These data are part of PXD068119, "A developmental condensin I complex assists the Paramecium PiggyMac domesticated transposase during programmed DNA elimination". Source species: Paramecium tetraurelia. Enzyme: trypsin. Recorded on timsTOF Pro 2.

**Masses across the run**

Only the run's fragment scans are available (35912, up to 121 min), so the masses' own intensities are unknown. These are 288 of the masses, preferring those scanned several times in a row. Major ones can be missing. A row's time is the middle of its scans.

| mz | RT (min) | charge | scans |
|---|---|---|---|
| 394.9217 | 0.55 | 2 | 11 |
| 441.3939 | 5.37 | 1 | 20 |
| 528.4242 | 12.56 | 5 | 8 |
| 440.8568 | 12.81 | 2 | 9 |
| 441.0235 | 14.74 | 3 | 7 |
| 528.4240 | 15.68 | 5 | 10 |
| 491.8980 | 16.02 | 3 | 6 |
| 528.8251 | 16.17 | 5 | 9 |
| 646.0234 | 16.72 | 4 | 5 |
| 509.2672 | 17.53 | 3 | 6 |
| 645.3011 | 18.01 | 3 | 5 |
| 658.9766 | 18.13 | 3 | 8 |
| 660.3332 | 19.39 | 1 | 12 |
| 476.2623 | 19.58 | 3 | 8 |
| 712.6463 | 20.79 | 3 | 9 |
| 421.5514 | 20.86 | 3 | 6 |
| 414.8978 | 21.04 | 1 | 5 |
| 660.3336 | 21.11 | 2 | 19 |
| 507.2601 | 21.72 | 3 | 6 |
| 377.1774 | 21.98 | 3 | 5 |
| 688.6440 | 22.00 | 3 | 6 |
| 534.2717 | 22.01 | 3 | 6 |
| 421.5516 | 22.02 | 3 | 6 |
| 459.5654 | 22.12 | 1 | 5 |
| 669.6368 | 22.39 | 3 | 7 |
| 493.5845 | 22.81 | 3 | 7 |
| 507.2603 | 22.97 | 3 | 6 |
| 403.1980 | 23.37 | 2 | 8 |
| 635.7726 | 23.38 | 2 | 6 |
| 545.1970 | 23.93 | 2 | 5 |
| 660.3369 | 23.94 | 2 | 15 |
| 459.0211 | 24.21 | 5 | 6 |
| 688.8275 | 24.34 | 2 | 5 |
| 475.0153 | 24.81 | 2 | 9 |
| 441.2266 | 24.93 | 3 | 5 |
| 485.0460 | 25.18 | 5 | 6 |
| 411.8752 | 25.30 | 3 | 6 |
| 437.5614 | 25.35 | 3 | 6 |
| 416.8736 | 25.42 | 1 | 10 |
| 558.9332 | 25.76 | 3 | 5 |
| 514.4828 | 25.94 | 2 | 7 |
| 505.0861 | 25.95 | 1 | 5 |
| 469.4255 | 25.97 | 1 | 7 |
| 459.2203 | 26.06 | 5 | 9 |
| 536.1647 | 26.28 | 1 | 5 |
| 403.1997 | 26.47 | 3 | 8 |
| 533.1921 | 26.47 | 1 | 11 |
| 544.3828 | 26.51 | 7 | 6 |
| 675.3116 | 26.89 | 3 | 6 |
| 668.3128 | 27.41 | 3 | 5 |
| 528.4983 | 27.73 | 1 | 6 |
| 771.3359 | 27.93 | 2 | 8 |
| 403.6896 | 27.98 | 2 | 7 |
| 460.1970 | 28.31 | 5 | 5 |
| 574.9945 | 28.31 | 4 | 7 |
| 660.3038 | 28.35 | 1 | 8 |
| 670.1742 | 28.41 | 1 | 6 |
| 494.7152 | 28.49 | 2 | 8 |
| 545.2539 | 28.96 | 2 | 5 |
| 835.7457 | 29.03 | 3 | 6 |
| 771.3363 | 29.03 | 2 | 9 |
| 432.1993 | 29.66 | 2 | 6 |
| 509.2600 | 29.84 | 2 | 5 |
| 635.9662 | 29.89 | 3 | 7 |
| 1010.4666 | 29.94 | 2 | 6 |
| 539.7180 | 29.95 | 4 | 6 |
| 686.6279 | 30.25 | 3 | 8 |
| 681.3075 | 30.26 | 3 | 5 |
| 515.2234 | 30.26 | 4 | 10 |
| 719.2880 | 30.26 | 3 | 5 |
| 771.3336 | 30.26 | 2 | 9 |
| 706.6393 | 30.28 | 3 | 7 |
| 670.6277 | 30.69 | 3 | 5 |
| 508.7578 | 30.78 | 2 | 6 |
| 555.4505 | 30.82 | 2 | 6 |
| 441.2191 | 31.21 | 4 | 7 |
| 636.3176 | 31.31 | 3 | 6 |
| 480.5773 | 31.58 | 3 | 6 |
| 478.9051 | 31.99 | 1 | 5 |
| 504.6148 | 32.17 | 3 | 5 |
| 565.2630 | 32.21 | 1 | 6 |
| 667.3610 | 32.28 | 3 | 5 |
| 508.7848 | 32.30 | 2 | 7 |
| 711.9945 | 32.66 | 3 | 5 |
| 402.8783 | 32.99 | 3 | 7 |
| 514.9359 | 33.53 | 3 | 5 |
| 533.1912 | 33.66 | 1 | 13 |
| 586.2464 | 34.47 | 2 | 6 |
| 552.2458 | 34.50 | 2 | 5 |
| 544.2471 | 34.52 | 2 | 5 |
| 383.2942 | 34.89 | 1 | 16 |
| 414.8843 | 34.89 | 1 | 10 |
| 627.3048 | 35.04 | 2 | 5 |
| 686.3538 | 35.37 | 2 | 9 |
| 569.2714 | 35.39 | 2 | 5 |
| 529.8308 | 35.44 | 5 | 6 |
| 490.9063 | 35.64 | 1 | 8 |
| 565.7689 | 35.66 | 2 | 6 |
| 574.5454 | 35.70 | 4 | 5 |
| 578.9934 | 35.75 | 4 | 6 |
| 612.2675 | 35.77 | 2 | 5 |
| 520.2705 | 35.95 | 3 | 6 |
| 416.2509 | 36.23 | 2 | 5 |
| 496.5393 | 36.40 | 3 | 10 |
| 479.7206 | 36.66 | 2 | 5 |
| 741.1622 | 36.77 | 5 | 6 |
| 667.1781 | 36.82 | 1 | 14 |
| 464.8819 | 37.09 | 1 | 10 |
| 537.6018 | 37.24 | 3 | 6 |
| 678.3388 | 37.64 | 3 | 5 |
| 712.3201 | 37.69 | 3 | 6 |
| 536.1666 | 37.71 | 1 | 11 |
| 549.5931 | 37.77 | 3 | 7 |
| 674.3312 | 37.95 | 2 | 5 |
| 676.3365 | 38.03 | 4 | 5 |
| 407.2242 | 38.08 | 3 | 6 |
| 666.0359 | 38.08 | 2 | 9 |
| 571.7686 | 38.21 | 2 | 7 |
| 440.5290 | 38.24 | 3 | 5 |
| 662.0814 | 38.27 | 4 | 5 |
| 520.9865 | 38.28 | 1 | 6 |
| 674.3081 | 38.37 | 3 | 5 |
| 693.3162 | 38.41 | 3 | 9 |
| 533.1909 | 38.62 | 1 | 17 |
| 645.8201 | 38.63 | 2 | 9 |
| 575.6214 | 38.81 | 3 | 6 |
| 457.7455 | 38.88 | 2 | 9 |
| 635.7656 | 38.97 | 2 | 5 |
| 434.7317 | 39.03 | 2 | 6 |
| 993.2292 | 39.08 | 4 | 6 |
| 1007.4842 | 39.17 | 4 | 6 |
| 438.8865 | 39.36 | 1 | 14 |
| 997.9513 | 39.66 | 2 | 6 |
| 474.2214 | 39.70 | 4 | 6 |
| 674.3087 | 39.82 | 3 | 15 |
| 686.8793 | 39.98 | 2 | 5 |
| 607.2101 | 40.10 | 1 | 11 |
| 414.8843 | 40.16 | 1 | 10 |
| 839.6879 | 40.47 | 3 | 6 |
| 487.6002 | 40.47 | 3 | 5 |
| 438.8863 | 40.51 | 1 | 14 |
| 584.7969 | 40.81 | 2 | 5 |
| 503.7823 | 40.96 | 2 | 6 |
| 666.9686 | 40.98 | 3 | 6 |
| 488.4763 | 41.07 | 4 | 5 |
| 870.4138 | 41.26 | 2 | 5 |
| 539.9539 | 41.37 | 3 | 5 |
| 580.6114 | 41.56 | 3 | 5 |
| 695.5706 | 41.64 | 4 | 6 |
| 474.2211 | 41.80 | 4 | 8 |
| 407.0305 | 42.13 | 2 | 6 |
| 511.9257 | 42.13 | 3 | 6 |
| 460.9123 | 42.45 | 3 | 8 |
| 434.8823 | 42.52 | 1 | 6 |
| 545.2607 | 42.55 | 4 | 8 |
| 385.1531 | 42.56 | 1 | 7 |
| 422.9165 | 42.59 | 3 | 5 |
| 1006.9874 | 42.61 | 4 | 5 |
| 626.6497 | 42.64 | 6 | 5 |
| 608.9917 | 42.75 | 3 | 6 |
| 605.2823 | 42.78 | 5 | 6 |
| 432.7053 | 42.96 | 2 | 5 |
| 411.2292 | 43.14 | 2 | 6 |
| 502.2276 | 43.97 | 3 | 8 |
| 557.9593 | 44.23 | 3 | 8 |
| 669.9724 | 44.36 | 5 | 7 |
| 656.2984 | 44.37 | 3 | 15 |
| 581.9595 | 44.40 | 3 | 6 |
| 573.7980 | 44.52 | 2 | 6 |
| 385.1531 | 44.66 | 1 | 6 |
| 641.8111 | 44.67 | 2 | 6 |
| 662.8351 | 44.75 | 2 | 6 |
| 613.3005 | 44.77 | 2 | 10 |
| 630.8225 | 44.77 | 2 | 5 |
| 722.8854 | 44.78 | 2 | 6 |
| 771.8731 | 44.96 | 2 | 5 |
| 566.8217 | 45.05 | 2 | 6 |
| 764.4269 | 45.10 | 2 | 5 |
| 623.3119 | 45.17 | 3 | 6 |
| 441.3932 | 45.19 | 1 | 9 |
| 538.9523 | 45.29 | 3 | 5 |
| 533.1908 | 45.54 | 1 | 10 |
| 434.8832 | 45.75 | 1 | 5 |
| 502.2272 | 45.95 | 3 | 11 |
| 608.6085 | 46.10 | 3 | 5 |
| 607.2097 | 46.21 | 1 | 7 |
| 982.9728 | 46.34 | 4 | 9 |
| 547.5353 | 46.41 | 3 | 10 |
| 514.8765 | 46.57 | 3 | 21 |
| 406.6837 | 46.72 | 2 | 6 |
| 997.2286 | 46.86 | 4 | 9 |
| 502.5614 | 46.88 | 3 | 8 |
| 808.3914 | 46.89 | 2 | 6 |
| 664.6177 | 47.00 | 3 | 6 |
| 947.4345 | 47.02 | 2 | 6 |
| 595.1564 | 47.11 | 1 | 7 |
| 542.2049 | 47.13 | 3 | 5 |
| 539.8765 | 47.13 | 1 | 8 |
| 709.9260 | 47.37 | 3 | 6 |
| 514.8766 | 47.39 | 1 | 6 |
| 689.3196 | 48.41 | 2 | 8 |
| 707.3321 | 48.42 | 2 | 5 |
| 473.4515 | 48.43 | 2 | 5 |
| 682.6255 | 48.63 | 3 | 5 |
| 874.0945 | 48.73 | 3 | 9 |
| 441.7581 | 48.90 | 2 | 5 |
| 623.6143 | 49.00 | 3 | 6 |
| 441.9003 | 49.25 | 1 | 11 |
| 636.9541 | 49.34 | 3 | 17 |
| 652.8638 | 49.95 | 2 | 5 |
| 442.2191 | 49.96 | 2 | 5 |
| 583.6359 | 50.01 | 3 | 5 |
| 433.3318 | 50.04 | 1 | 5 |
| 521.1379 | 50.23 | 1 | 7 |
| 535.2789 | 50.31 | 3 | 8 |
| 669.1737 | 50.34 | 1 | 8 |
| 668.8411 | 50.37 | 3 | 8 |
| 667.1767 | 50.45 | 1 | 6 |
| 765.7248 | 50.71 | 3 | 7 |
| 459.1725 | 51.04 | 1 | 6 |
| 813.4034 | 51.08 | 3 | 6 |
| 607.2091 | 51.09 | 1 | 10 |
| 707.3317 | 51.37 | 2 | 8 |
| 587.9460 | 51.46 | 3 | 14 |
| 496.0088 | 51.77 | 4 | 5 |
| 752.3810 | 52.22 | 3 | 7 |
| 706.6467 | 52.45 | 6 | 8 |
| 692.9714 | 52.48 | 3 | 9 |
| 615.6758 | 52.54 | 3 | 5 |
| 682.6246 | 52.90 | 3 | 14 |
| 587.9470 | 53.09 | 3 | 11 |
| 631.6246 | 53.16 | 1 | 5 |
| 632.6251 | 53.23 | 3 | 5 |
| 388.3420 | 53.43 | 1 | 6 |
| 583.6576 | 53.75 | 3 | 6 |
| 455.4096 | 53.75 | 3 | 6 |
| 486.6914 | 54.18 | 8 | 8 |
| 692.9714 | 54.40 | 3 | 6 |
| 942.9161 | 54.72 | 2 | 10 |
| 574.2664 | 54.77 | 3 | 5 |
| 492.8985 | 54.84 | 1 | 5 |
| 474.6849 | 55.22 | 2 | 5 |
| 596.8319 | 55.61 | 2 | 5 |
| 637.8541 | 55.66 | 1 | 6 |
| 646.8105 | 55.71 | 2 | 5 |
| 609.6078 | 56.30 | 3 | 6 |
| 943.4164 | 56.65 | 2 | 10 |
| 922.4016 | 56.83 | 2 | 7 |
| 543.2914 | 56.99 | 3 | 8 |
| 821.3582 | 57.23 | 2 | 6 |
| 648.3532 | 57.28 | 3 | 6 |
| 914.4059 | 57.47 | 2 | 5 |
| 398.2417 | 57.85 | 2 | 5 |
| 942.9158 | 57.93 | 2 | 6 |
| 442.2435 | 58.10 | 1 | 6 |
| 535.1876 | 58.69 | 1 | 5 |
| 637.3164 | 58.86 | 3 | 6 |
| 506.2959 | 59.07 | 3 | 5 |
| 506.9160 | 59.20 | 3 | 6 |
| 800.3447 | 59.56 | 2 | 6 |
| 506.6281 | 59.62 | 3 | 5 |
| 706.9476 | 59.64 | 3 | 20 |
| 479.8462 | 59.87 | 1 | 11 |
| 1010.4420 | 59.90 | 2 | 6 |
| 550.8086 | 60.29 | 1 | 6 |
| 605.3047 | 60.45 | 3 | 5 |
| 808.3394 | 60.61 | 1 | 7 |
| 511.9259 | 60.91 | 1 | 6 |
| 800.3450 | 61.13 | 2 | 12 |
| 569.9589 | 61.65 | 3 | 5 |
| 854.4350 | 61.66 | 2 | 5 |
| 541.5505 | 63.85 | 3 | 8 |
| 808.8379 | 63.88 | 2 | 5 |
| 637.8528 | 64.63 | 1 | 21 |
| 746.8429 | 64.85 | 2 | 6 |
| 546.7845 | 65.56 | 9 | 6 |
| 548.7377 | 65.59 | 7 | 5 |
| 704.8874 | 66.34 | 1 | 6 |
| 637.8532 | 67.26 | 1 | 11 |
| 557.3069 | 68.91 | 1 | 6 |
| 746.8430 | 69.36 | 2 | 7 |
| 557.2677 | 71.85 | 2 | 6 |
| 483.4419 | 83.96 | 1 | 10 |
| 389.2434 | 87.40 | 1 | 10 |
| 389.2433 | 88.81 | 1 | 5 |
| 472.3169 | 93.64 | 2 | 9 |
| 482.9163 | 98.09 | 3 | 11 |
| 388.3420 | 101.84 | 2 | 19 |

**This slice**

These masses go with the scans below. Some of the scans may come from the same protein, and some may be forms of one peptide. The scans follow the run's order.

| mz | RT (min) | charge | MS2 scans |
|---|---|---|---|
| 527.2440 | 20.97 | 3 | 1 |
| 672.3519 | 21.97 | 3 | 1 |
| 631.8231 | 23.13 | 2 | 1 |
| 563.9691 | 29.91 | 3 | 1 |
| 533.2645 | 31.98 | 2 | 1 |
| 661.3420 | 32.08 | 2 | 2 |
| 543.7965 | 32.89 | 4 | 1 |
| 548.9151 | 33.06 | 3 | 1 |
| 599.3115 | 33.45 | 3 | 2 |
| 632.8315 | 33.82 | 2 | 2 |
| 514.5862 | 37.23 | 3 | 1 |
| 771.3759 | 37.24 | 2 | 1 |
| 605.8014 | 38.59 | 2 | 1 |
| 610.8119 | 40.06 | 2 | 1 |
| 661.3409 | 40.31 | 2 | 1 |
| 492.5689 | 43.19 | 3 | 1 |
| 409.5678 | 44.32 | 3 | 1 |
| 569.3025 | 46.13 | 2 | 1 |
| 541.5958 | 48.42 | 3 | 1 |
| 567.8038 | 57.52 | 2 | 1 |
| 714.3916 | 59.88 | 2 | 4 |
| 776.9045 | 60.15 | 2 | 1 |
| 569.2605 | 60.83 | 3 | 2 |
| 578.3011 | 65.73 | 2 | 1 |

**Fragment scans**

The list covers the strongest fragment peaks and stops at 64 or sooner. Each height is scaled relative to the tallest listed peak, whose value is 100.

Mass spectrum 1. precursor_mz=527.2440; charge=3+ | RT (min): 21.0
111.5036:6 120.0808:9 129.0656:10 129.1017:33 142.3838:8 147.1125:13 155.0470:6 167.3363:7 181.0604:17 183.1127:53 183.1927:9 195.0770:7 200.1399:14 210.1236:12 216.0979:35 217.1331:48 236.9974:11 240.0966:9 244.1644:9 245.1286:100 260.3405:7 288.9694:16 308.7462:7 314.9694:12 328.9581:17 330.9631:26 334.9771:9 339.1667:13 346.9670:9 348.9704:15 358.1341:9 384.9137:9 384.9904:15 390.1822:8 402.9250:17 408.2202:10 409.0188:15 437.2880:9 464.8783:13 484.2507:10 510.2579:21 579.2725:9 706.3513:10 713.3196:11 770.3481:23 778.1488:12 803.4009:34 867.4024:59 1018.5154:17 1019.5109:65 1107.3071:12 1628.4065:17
Ranking:
1. QVQQNDPSQM[Oxidation]FNK (confidence 0.90)
Ion assignments: 147.1125 (y1), 408.2202 (y3), 770.3481 (y6), 867.4024 (y7), 484.2507 (b4), 713.3196 (b6), 129.1017 (y1-H2O), 706.3513 (y6-CH4SO), 803.4009 (y7-CH4SO), 210.1236 (b2-H2O), 339.1667 (b3-NH3), 200.1399 (a2), 120.0808 (immonium F)

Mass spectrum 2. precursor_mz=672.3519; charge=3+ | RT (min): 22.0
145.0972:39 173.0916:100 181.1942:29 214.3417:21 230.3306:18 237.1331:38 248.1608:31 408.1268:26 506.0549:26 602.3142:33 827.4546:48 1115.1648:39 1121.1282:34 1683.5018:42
Ranking:
1. TAVGLQTTGGGSSAPKPQETK (confidence 0.60)
Ion assignments: 248.1608 (y2), 602.3142 (y5), 827.4546 (y7), 173.0916 (b2), 145.0972 (a2)

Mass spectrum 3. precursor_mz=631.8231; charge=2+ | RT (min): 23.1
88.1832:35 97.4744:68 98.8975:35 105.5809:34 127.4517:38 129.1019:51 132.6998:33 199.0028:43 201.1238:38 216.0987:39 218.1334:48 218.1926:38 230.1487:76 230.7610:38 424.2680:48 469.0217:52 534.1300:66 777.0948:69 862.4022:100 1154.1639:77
Ranking: no confident match

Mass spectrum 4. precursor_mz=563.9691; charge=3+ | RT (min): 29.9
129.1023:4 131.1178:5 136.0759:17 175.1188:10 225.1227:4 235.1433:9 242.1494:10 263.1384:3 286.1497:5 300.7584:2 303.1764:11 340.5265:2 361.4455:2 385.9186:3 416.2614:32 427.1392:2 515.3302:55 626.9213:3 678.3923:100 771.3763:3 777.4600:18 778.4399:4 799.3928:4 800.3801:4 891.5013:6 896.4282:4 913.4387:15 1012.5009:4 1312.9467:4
Ranking:
1. LQEKDNANVYVIQR (confidence 0.99)
Ion assignments: 175.1188 (y1), 303.1764 (y2), 416.2614 (y3), 515.3302 (y4), 678.3923 (y5), 777.4600 (y6), 891.5013 (y7), 242.1494 (b2), 799.3928 (b7), 913.4387 (b8), 1012.5009 (b9), 286.1497 (y2-NH3), 225.1227 (b2-NH3), 235.1433 (internal VY-CO), 263.1384 (internal VY), 136.0759 (immonium Y)

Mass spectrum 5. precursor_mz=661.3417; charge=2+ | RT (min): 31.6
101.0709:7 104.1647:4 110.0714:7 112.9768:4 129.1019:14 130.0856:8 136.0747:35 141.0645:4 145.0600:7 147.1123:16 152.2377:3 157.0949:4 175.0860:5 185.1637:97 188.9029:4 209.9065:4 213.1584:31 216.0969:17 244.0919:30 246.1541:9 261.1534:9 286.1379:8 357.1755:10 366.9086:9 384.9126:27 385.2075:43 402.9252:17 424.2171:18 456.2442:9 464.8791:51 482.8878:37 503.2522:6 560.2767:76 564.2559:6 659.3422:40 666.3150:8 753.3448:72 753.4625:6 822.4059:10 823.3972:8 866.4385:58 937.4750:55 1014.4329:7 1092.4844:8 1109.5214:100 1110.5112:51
Ranking:
1. VID[Carbamidomethyl]ALSNQYNK (confidence 0.90)
Ion assignments: 147.1123 (y1), 261.1534 (y2), 424.2171 (y3), 666.3150 (y5), 753.3448 (y6), 866.4385 (y7), 937.4750 (y8), 1109.5214 (y9), 213.1584 (b2), 385.2075 (b3), 456.2442 (b4), 129.1019 (y1-H2O), 130.0856 (y1-NH3), 1092.4844 (y9-NH3), 185.1637 (a2), 216.0969 (internal D[Carbamidomethyl]A-CO), 244.0919 (internal D[Carbamidomethyl]A), 286.1379 (internal ID[Carbamidomethyl]), 357.1755 (internal ID[Carbamidomethyl]A), 101.0709 (immonium Q), 136.0747 (immonium Y)

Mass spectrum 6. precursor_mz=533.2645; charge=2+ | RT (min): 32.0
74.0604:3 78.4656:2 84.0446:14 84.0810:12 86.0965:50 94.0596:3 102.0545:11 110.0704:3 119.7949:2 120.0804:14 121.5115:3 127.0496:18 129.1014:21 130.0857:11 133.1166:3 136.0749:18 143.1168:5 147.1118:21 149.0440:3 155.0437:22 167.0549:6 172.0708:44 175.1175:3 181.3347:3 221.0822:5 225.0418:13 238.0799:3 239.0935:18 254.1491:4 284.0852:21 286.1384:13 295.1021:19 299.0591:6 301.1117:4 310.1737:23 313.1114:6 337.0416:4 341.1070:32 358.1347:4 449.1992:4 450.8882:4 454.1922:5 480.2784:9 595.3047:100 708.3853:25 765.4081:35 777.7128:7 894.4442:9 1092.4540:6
Ranking:
1. GNEGIN[Deamidated]GLYK (confidence 0.99)
Ion assignments: 147.1118 (y1), 310.1737 (y2), 480.2784 (y4), 595.3047 (y5), 708.3853 (y6), 765.4081 (y7), 894.4442 (y8), 172.0708 (b2), 301.1117 (b3), 358.1347 (b4), 129.1014 (y1-H2O), 130.0857 (y1-NH3), 155.0437 (b2-NH3), 284.0852 (b3-NH3), 341.1070 (b4-NH3), 454.1922 (b5-NH3), 286.1384 (internal GIN[Deamidated]), 449.1992 (internal N[Deamidated]GLY), 84.0446 (immonium E-H2O), 84.0810 (immonium K-NH3), 86.0965 (immonium L/I), 102.0545 (immonium E), 136.0749 (immonium Y)

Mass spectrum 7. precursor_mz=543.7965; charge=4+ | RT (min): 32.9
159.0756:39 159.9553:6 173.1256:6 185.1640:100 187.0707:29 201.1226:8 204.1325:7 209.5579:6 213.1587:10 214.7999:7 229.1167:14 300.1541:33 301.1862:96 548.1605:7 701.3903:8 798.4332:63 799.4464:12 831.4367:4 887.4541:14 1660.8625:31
Ranking:
1. VIDALSNQYNKKPSAIEPGK (confidence 0.90)
Ion assignments: 204.1325 (y2), 301.1862 (y3), 798.4332 (y8), 1660.8625 (y15), 213.1587 (b2), 185.1640 (a2), 159.0756 (internal SA), 187.0707 (internal DA), 201.1226 (internal LS), 229.1167 (internal ID), 300.1541 (internal IDA)

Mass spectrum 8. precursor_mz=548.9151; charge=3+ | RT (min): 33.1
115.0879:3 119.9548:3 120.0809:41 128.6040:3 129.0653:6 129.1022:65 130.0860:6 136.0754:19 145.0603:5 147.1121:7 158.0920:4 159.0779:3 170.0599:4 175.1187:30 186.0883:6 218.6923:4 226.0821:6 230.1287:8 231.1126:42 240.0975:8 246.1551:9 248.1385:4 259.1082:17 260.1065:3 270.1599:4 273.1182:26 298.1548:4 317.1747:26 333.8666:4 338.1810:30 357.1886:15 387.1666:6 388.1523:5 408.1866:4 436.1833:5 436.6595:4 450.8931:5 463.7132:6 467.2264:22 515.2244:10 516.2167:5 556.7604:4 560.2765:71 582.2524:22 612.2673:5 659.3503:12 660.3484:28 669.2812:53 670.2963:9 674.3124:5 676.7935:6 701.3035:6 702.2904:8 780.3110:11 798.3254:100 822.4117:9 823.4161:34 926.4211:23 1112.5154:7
Ranking:
1. QFEQWKESDEYR (confidence 0.99)
Ion assignments: 175.1187 (y1), 338.1810 (y2), 467.2264 (y3), 582.2524 (y4), 669.2812 (y5), 798.3254 (y6), 926.4211 (y7), 463.7132 (y7++), 1112.5154 (y8), 556.7604 (y8++), 158.0920 (y1-NH3), 780.3110 (y6-H2O), 612.2673 (y9-NH3++), 676.7935 (y10-NH3++), 259.1082 (b2-NH3), 387.1666 (b3-H2O), 388.1523 (b3-NH3), 515.2244 (b4-H2O), 516.2167 (b4-NH3), 701.3035 (b5-H2O), 702.2904 (b5-NH3), 248.1385 (a2), 120.0809 (immonium F), 136.0754 (immonium Y)

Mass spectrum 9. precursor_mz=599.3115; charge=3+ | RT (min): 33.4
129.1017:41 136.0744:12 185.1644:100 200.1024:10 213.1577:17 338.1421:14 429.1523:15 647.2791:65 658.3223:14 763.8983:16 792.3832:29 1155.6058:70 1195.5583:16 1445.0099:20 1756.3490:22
Ranking:
1. VIGPNC[Carbamidomethyl]PGIIKPNEC[Carbamidomethyl]K (confidence 0.90)
Ion assignments: 647.2791 (y5), 1155.6058 (y10), 658.3223 (y11++), 792.3832 (y14++), 213.1577 (b2), 129.1017 (y1-H2O), 185.1644 (a2), 429.1523 (internal GPNC[Carbamidomethyl])

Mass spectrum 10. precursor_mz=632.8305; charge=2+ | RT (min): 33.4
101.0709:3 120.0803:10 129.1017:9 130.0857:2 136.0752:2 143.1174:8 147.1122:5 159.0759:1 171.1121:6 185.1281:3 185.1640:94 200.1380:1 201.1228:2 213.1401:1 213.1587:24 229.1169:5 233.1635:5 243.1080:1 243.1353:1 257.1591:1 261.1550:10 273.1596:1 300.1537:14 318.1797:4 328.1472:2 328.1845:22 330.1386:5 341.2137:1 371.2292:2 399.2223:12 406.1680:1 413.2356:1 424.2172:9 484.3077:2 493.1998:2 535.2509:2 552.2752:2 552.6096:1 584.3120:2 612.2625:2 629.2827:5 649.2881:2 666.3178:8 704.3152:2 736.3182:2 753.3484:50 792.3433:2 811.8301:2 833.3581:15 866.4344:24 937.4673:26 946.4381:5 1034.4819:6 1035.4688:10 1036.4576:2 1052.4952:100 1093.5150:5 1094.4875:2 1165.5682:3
Relative to scan 5, the neutral mass is about 57.02 Da lighter. Recurring here: scan 5's b2, y1, y2, y3, y5, y6, y7 and y8. Shifted by that mass: scan 5's b3 to 328.1845, b4 to 399.2223, y9 to 1052.4952.
Ranking:
1. VIDALSNQYNK (confidence 0.99)
Ion assignments: 147.1122 (y1), 261.1550 (y2), 424.2172 (y3), 552.2752 (y4), 666.3178 (y5), 753.3484 (y6), 866.4344 (y7), 937.4673 (y8), 1052.4952 (y9), 213.1587 (b2), 328.1845 (b3), 399.2223 (b4), 129.1017 (y1-H2O), 130.0857 (y1-NH3), 535.2509 (y4-NH3), 649.2881 (y5-NH3), 736.3182 (y6-NH3), 1034.4819 (y9-H2O), 1035.4688 (y9-NH3), 185.1640 (a2), 371.2292 (a4), 185.1281 (internal AL), 201.1228 (internal LS), 229.1169 (internal ID), 243.1080 (internal NQ), 300.1537 (internal IDA), 330.1386 (internal SNQ), 406.1680 (internal NQY), 413.2356 (internal IDAL), 493.1998 (internal SNQY), 101.0709 (immonium Q), 136.0752 (immonium Y)

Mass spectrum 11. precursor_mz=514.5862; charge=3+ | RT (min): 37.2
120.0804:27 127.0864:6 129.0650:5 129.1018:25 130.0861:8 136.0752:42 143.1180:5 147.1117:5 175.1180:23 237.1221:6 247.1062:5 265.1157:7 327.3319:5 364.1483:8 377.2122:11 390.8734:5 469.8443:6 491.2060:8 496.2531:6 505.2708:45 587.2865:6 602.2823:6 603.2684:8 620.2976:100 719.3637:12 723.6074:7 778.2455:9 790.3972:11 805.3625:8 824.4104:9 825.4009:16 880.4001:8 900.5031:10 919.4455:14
Ranking:
1. SGTLTYEAVDQTTR (confidence 0.99)
Ion assignments: 175.1180 (y1), 377.2122 (y3), 505.2708 (y4), 620.2976 (y5), 719.3637 (y6), 790.3972 (y7), 919.4455 (y8), 602.2823 (y5-H2O), 603.2684 (y5-NH3), 805.3625 (b8-H2O), 237.1221 (internal TY-CO), 247.1062 (internal TY-H2O), 265.1157 (internal TY), 364.1483 (internal YEA), 136.0752 (immonium Y)

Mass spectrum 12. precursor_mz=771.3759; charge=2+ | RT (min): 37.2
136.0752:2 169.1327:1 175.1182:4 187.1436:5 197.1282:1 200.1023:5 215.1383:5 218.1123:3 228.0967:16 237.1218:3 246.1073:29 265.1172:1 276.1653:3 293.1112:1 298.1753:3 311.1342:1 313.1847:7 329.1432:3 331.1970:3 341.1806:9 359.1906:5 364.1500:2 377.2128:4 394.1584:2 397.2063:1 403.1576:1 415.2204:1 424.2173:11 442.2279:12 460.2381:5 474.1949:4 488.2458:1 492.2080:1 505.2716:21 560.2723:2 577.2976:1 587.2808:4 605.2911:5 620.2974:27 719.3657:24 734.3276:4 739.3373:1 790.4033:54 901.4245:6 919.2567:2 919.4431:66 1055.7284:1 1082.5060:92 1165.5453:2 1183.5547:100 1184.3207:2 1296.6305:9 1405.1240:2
Same neutral mass as scan 11, in a different charge state and at about the same time. The peaks in common include scan 11's y1, y3, y4, y5, y6, y7 and y8.
Ranking:
1. SGTLTYEAVDQTTR (confidence 0.99)
Ion assignments: 175.1182 (y1), 276.1653 (y2), 377.2128 (y3), 505.2716 (y4), 620.2974 (y5), 719.3657 (y6), 790.4033 (y7), 919.4431 (y8), 1082.5060 (y9), 1183.5547 (y10), 1296.6305 (y11), 246.1073 (b3), 359.1906 (b4), 460.2381 (b5), 488.2458 (y4-NH3), 228.0967 (b3-H2O), 341.1806 (b4-H2O), 442.2279 (b5-H2O), 605.2911 (b6-H2O), 734.3276 (b7-H2O), 218.1123 (a3), 331.1970 (a4), 187.1436 (internal TL-CO), 197.1282 (internal TL-H2O), 215.1383 (internal TL), 237.1218 (internal TY-CO), 265.1172 (internal TY), 293.1112 (internal YE), 364.1500 (internal YEA), 394.1584 (internal TYE), 136.0752 (immonium Y)

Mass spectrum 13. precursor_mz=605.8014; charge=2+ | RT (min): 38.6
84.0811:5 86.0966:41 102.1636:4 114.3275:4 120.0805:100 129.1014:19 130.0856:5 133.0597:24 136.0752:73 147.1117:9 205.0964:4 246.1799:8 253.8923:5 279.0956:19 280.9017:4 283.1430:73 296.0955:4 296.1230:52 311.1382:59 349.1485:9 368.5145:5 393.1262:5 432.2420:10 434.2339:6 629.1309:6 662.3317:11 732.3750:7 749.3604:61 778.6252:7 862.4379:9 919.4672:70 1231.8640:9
Ranking:
1. SGFGLSTEGEVK (confidence 0.99)
Ion assignments: 147.1117 (y1), 246.1799 (y2), 432.2420 (y4), 662.3317 (y6), 749.3604 (y7), 862.4379 (y8), 919.4672 (y9), 349.1485 (b4), 129.1014 (y1-H2O), 130.0856 (y1-NH3), 205.0964 (internal GF), 84.0811 (immonium K-NH3), 86.0966 (immonium L/I), 120.0805 (immonium F)

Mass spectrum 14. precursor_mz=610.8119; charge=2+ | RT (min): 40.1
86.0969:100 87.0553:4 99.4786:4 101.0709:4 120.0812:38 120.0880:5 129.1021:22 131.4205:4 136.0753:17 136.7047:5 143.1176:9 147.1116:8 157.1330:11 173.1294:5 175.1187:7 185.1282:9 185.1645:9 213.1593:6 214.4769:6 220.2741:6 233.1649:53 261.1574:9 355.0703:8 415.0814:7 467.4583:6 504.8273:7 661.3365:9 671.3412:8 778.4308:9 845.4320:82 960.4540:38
Ranking:
1. LFDPSVETAGGK (confidence 0.90)
Ion assignments: 147.1116 (y1), 845.4320 (y9), 261.1574 (b2), 960.4540 (b9), 129.1021 (y1-H2O), 233.1649 (a2), 86.0969 (immonium L/I), 120.0812 (immonium F)

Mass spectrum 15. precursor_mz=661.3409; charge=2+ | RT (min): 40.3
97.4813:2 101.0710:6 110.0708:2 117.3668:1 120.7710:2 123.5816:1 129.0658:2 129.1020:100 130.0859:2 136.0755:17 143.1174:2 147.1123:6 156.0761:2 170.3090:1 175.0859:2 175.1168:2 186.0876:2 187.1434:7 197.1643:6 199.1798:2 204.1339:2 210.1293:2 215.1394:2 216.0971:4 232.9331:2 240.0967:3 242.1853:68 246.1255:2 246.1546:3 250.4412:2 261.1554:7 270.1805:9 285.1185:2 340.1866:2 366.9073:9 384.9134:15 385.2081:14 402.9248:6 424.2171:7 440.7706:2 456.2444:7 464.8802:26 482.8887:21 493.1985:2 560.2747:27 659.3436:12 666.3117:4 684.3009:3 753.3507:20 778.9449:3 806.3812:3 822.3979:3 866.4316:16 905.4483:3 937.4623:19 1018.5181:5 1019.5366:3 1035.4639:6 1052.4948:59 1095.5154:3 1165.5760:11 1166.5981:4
Same precursor as scan 5, but 9 min later. A modification may sit on another residue here, which would move the fragments between the two sites. Shared peaks include that scan's b4, y1, y2, y3, y5, y6, y7 and y8.
Ranking:
1. [Carbamidomethyl]-VIDALSNQYNK (confidence 0.85)
Ion assignments: 147.1123 (y1), 261.1554 (y2), 424.2171 (y3), 666.3117 (y5), 753.3507 (y6), 866.4316 (y7), 937.4623 (y8), 1052.4948 (y9), 1165.5760 (y10), 270.1805 (b2), 385.2081 (b3), 456.2444 (b4), 130.0859 (y1-NH3), 1035.4639 (y9-NH3), 129.1020 (a1), 242.1853 (a2), 493.1985 (internal SNQY), 101.0710 (immonium Q), 136.0755 (immonium Y)

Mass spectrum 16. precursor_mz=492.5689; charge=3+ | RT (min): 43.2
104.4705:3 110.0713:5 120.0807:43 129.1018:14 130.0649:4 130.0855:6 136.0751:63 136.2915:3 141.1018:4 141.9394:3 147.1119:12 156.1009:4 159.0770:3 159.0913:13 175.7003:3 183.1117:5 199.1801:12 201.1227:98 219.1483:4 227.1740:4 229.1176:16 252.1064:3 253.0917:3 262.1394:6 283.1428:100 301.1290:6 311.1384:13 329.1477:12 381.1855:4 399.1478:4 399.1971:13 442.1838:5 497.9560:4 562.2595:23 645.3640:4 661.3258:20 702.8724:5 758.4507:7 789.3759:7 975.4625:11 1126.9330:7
Ranking:
1. DLTGNWQVYHDK (confidence 0.99)
Ion assignments: 147.1119 (y1), 262.1394 (y2), 399.1971 (y3), 562.2595 (y4), 661.3258 (y5), 975.4625 (y7), 229.1176 (b2), 129.1018 (y1-H2O), 130.0855 (y1-NH3), 381.1855 (y3-H2O), 201.1227 (a2), 159.0770 (internal TG), 253.0917 (internal HD), 301.1290 (internal NW), 110.0713 (immonium H), 136.0751 (immonium Y), 159.0913 (immonium W)

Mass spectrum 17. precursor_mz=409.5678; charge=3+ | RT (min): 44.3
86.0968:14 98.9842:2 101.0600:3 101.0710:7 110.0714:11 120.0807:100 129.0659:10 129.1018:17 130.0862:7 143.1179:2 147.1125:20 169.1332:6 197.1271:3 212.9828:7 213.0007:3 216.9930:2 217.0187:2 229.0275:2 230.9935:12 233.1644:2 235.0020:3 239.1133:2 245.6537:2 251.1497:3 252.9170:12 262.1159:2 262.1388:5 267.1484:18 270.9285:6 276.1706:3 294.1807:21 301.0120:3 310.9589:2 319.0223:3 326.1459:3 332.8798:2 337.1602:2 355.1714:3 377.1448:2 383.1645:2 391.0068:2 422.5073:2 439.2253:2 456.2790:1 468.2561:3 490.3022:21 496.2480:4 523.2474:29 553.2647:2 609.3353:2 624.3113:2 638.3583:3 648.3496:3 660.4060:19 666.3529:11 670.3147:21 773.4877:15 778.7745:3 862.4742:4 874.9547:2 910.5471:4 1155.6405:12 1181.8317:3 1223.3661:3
Ranking:
1. AGSTHLGLPVFK (confidence 0.99)
Ion assignments: 147.1125 (y1), 294.1807 (y2), 197.1271 (y3++), 490.3022 (y4), 245.6537 (y4++), 660.4060 (y6), 773.4877 (y7), 910.5471 (y8), 1155.6405 (y11), 129.0659 (b2), 624.3113 (b7), 129.1018 (y1-H2O), 130.0862 (y1-NH3), 276.1706 (y2-H2O), 101.0710 (a2), 239.1133 (internal TH), 251.1497 (internal HL), 326.1459 (internal STH), 383.1645 (internal GSTH), 439.2253 (internal STHL), 86.0968 (immonium L/I), 110.0714 (immonium H), 120.0807 (immonium F)

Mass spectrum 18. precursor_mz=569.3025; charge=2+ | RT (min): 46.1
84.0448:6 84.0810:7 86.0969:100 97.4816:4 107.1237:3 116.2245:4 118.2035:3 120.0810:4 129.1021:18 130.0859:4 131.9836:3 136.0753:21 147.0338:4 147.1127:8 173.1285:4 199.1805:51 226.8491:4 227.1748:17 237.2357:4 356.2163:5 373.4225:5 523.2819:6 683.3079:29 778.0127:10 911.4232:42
Ranking:
1. LLEVC[Carbamidomethyl]QTFK (confidence 0.99)
Ion assignments: 147.1127 (y1), 523.2819 (y4), 683.3079 (y5), 911.4232 (y7), 227.1748 (b2), 356.2163 (b3), 129.1021 (y1-H2O), 130.0859 (y1-NH3), 199.1805 (a2), 84.0448 (immonium E-H2O), 84.0810 (immonium K-NH3), 86.0969 (immonium L/I), 120.0810 (immonium F)

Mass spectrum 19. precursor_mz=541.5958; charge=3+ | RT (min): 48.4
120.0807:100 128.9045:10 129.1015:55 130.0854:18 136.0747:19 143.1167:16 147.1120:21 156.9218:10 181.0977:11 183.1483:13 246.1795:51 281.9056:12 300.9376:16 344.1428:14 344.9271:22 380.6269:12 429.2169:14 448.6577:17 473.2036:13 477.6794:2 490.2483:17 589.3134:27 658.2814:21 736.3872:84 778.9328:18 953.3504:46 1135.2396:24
Ranking:
1. APLM[Oxidation]DNTQFVEDVK (confidence 0.99)
Ion assignments: 147.1120 (y1), 246.1795 (y2), 490.2483 (y4), 589.3134 (y5), 736.3872 (y6), 429.2169 (b4), 658.2814 (b6), 129.1015 (y1-H2O), 130.0854 (y1-NH3), 344.1428 (internal VED), 473.2036 (internal PLM[Oxidation]D), 120.0807 (immonium F)

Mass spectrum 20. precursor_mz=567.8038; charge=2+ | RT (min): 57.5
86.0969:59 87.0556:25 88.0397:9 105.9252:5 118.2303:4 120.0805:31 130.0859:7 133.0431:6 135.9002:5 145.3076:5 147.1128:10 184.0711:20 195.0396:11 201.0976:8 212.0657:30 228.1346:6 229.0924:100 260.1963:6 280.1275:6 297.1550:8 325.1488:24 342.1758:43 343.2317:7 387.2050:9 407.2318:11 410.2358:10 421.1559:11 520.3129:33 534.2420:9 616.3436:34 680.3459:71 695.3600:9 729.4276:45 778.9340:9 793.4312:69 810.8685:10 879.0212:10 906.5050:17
Ranking:
1. NNLLC[Carbamidomethyl]LM[Oxidation]LK (confidence 0.99)
Ion assignments: 147.1128 (y1), 260.1963 (y2), 407.2318 (y3), 520.3129 (y4), 680.3459 (y5), 793.4312 (y6), 906.5050 (y7), 229.0924 (b2), 342.1758 (b3), 130.0859 (y1-NH3), 343.2317 (y3-CH4SO), 616.3436 (y5-CH4SO), 729.4276 (y6-CH4SO), 212.0657 (b2-NH3), 325.1488 (b3-NH3), 87.0556 (a1), 201.0976 (a2), 228.1346 (internal NL), 387.2050 (internal LLC[Carbamidomethyl]), 421.1559 (internal C[Carbamidomethyl]LM[Oxidation]), 534.2420 (internal LC[Carbamidomethyl]LM[Oxidation]), 86.0969 (immonium L/I), 133.0431 (immonium C(cam))

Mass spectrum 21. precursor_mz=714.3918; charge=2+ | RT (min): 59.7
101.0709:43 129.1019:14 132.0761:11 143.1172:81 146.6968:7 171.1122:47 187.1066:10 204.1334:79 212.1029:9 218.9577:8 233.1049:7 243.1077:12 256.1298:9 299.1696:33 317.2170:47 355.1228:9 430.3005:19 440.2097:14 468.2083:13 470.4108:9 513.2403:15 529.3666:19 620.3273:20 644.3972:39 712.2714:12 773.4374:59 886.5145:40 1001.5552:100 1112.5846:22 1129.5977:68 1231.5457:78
Ranking: unidentified

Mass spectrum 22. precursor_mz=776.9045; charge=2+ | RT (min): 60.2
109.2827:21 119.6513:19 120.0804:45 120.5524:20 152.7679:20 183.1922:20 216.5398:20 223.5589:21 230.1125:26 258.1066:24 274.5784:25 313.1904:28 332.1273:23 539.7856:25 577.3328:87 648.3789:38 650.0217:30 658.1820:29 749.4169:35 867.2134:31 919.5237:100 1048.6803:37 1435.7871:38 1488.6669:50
Ranking:
1. QEFTQGLTAPVSFK (confidence 0.90)
Ion assignments: 577.3328 (y5), 749.4169 (y7), 919.5237 (y9), 258.1066 (b2), 230.1125 (a2), 120.0804 (immonium F)

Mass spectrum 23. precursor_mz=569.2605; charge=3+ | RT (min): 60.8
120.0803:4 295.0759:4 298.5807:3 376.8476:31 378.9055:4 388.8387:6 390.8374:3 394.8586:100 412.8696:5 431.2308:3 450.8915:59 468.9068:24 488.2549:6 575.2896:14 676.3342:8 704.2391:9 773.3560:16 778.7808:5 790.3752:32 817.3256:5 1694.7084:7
Ranking:
1. M[Oxidation]M[Oxidation]FFDLVNTSNQAR (confidence 0.99)
Ion assignments: 488.2549 (y4), 575.2896 (y5), 676.3342 (y6), 790.3752 (y7), 295.0759 (b2), 704.2391 (b5), 817.3256 (b6), 773.3560 (y7-NH3), 120.0803 (immonium F)

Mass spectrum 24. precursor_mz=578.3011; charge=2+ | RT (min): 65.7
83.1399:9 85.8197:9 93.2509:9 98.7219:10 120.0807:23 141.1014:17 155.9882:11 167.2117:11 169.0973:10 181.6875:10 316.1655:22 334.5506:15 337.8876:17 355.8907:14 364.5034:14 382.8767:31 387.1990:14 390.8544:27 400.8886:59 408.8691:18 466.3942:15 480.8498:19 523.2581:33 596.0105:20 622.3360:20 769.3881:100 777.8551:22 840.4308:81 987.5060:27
Ranking:
1. APFAFVSFNR (confidence 0.99)
Ion assignments: 523.2581 (y4), 622.3360 (y5), 769.3881 (y6), 840.4308 (y7), 987.5060 (y8), 169.0973 (b2), 316.1655 (b3), 387.1990 (b4), 141.1014 (a2), 120.0807 (immonium F)

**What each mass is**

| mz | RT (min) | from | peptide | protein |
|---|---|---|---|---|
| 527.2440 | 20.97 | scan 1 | QVQQNDPSQM[Oxidation]FNK | Uncharacterized protein (A0BDY7) |
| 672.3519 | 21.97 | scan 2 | TAVGLQTTGGGSSAPKPQETK (uncertain) | Uncharacterized protein (A0E9G2), if the peptide is right |
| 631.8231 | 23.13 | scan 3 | unknown | - |
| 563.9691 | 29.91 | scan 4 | LQEKDNANVYVIQR | Uncharacterized protein (A0BDY7) |
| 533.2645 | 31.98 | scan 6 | GNEGIN[Deamidated]GLYK | Uncharacterized protein (A0E9G2) |
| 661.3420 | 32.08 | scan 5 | VID[Carbamidomethyl]ALSNQYNK | Uncharacterized protein (A0BDY7) |
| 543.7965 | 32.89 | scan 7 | VIDALSNQYNKKPSAIEPGK | Uncharacterized protein (A0BDY7) |
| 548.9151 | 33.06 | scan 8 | QFEQWKESDEYR | Uncharacterized protein (A0BDY7) |
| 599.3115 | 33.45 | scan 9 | VIGPNC[Carbamidomethyl]PGIIKPNEC[Carbamidomethyl]K | Succinate--CoA ligase [ADP-forming] subunit alpha, mitochondrial (A0CWN3) |
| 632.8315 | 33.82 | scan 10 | VIDALSNQYNK | Uncharacterized protein (A0BDY7) |
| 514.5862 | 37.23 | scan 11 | SGTLTYEAVDQTTR | Succinate--CoA ligase [ADP-forming] subunit alpha, mitochondrial (A0CWN3) |
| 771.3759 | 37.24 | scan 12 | SGTLTYEAVDQTTR | Succinate--CoA ligase [ADP-forming] subunit alpha, mitochondrial (A0CWN3) |
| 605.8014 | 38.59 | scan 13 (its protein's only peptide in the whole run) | SGFGLSTEGEVK | Probable imidazolonepropionase (A0E846) (rests on one peptide) |
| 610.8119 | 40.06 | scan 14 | LFDPSVETAGGK | Polyadenylate-binding protein (A0CEN5) |
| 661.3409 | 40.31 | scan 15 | [Carbamidomethyl]-VIDALSNQYNK | Uncharacterized protein (A0BDY7) |
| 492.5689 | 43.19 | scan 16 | DLTGNWQVYHDK | a variant or close relative of Uncharacterized protein (A0BDY7) |
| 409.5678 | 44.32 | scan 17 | AGSTHLGLPVFK | Succinate--CoA ligase [ADP-forming] subunit alpha, mitochondrial (A0CWN3) |
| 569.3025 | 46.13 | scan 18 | LLEVC[Carbamidomethyl]QTFK | Uncharacterized protein (A0BDY7) |
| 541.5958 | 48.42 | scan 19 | APLM[Oxidation]DNTQFVEDVK | Uncharacterized protein (A0BDY7) |
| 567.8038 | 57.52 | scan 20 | NNLLC[Carbamidomethyl]LM[Oxidation]LK | Uncharacterized protein (A0BDY7) |
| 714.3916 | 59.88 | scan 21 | unknown | - |
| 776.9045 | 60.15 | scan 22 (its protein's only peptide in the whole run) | QEFTQGLTAPVSFK | Aconitate hydratase (A0CV24) (rests on one peptide) |
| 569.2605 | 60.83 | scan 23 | M[Oxidation]M[Oxidation]FFDLVNTSNQAR | Uncharacterized protein (A0BDY7) |
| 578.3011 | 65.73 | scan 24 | APFAFVSFNR | Polyadenylate-binding protein (A0CEN5) |

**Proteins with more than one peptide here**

- Scans 1, 4, 5, 7, 8, 10, 15, 16, 18, 19, 20 and 23: 10 peptides of Uncharacterized protein (GSPATT00027785001, A0BDY7) or of its close relatives.
- Scans 9, 11, 12 and 17: 3 peptides of Succinate--CoA ligase [ADP-forming] subunit alpha, mitochondrial (GSPATT00001403001, A0CWN3). These scans cover residues 84-95, 160-175 and 195-208 of its 337 residues.
- Scans 14 and 24: 2 peptides of Polyadenylate-binding protein (GSPATT00037691001, A0CEN5). These scans cover residues 285-294 and 418-429 of its 620 residues.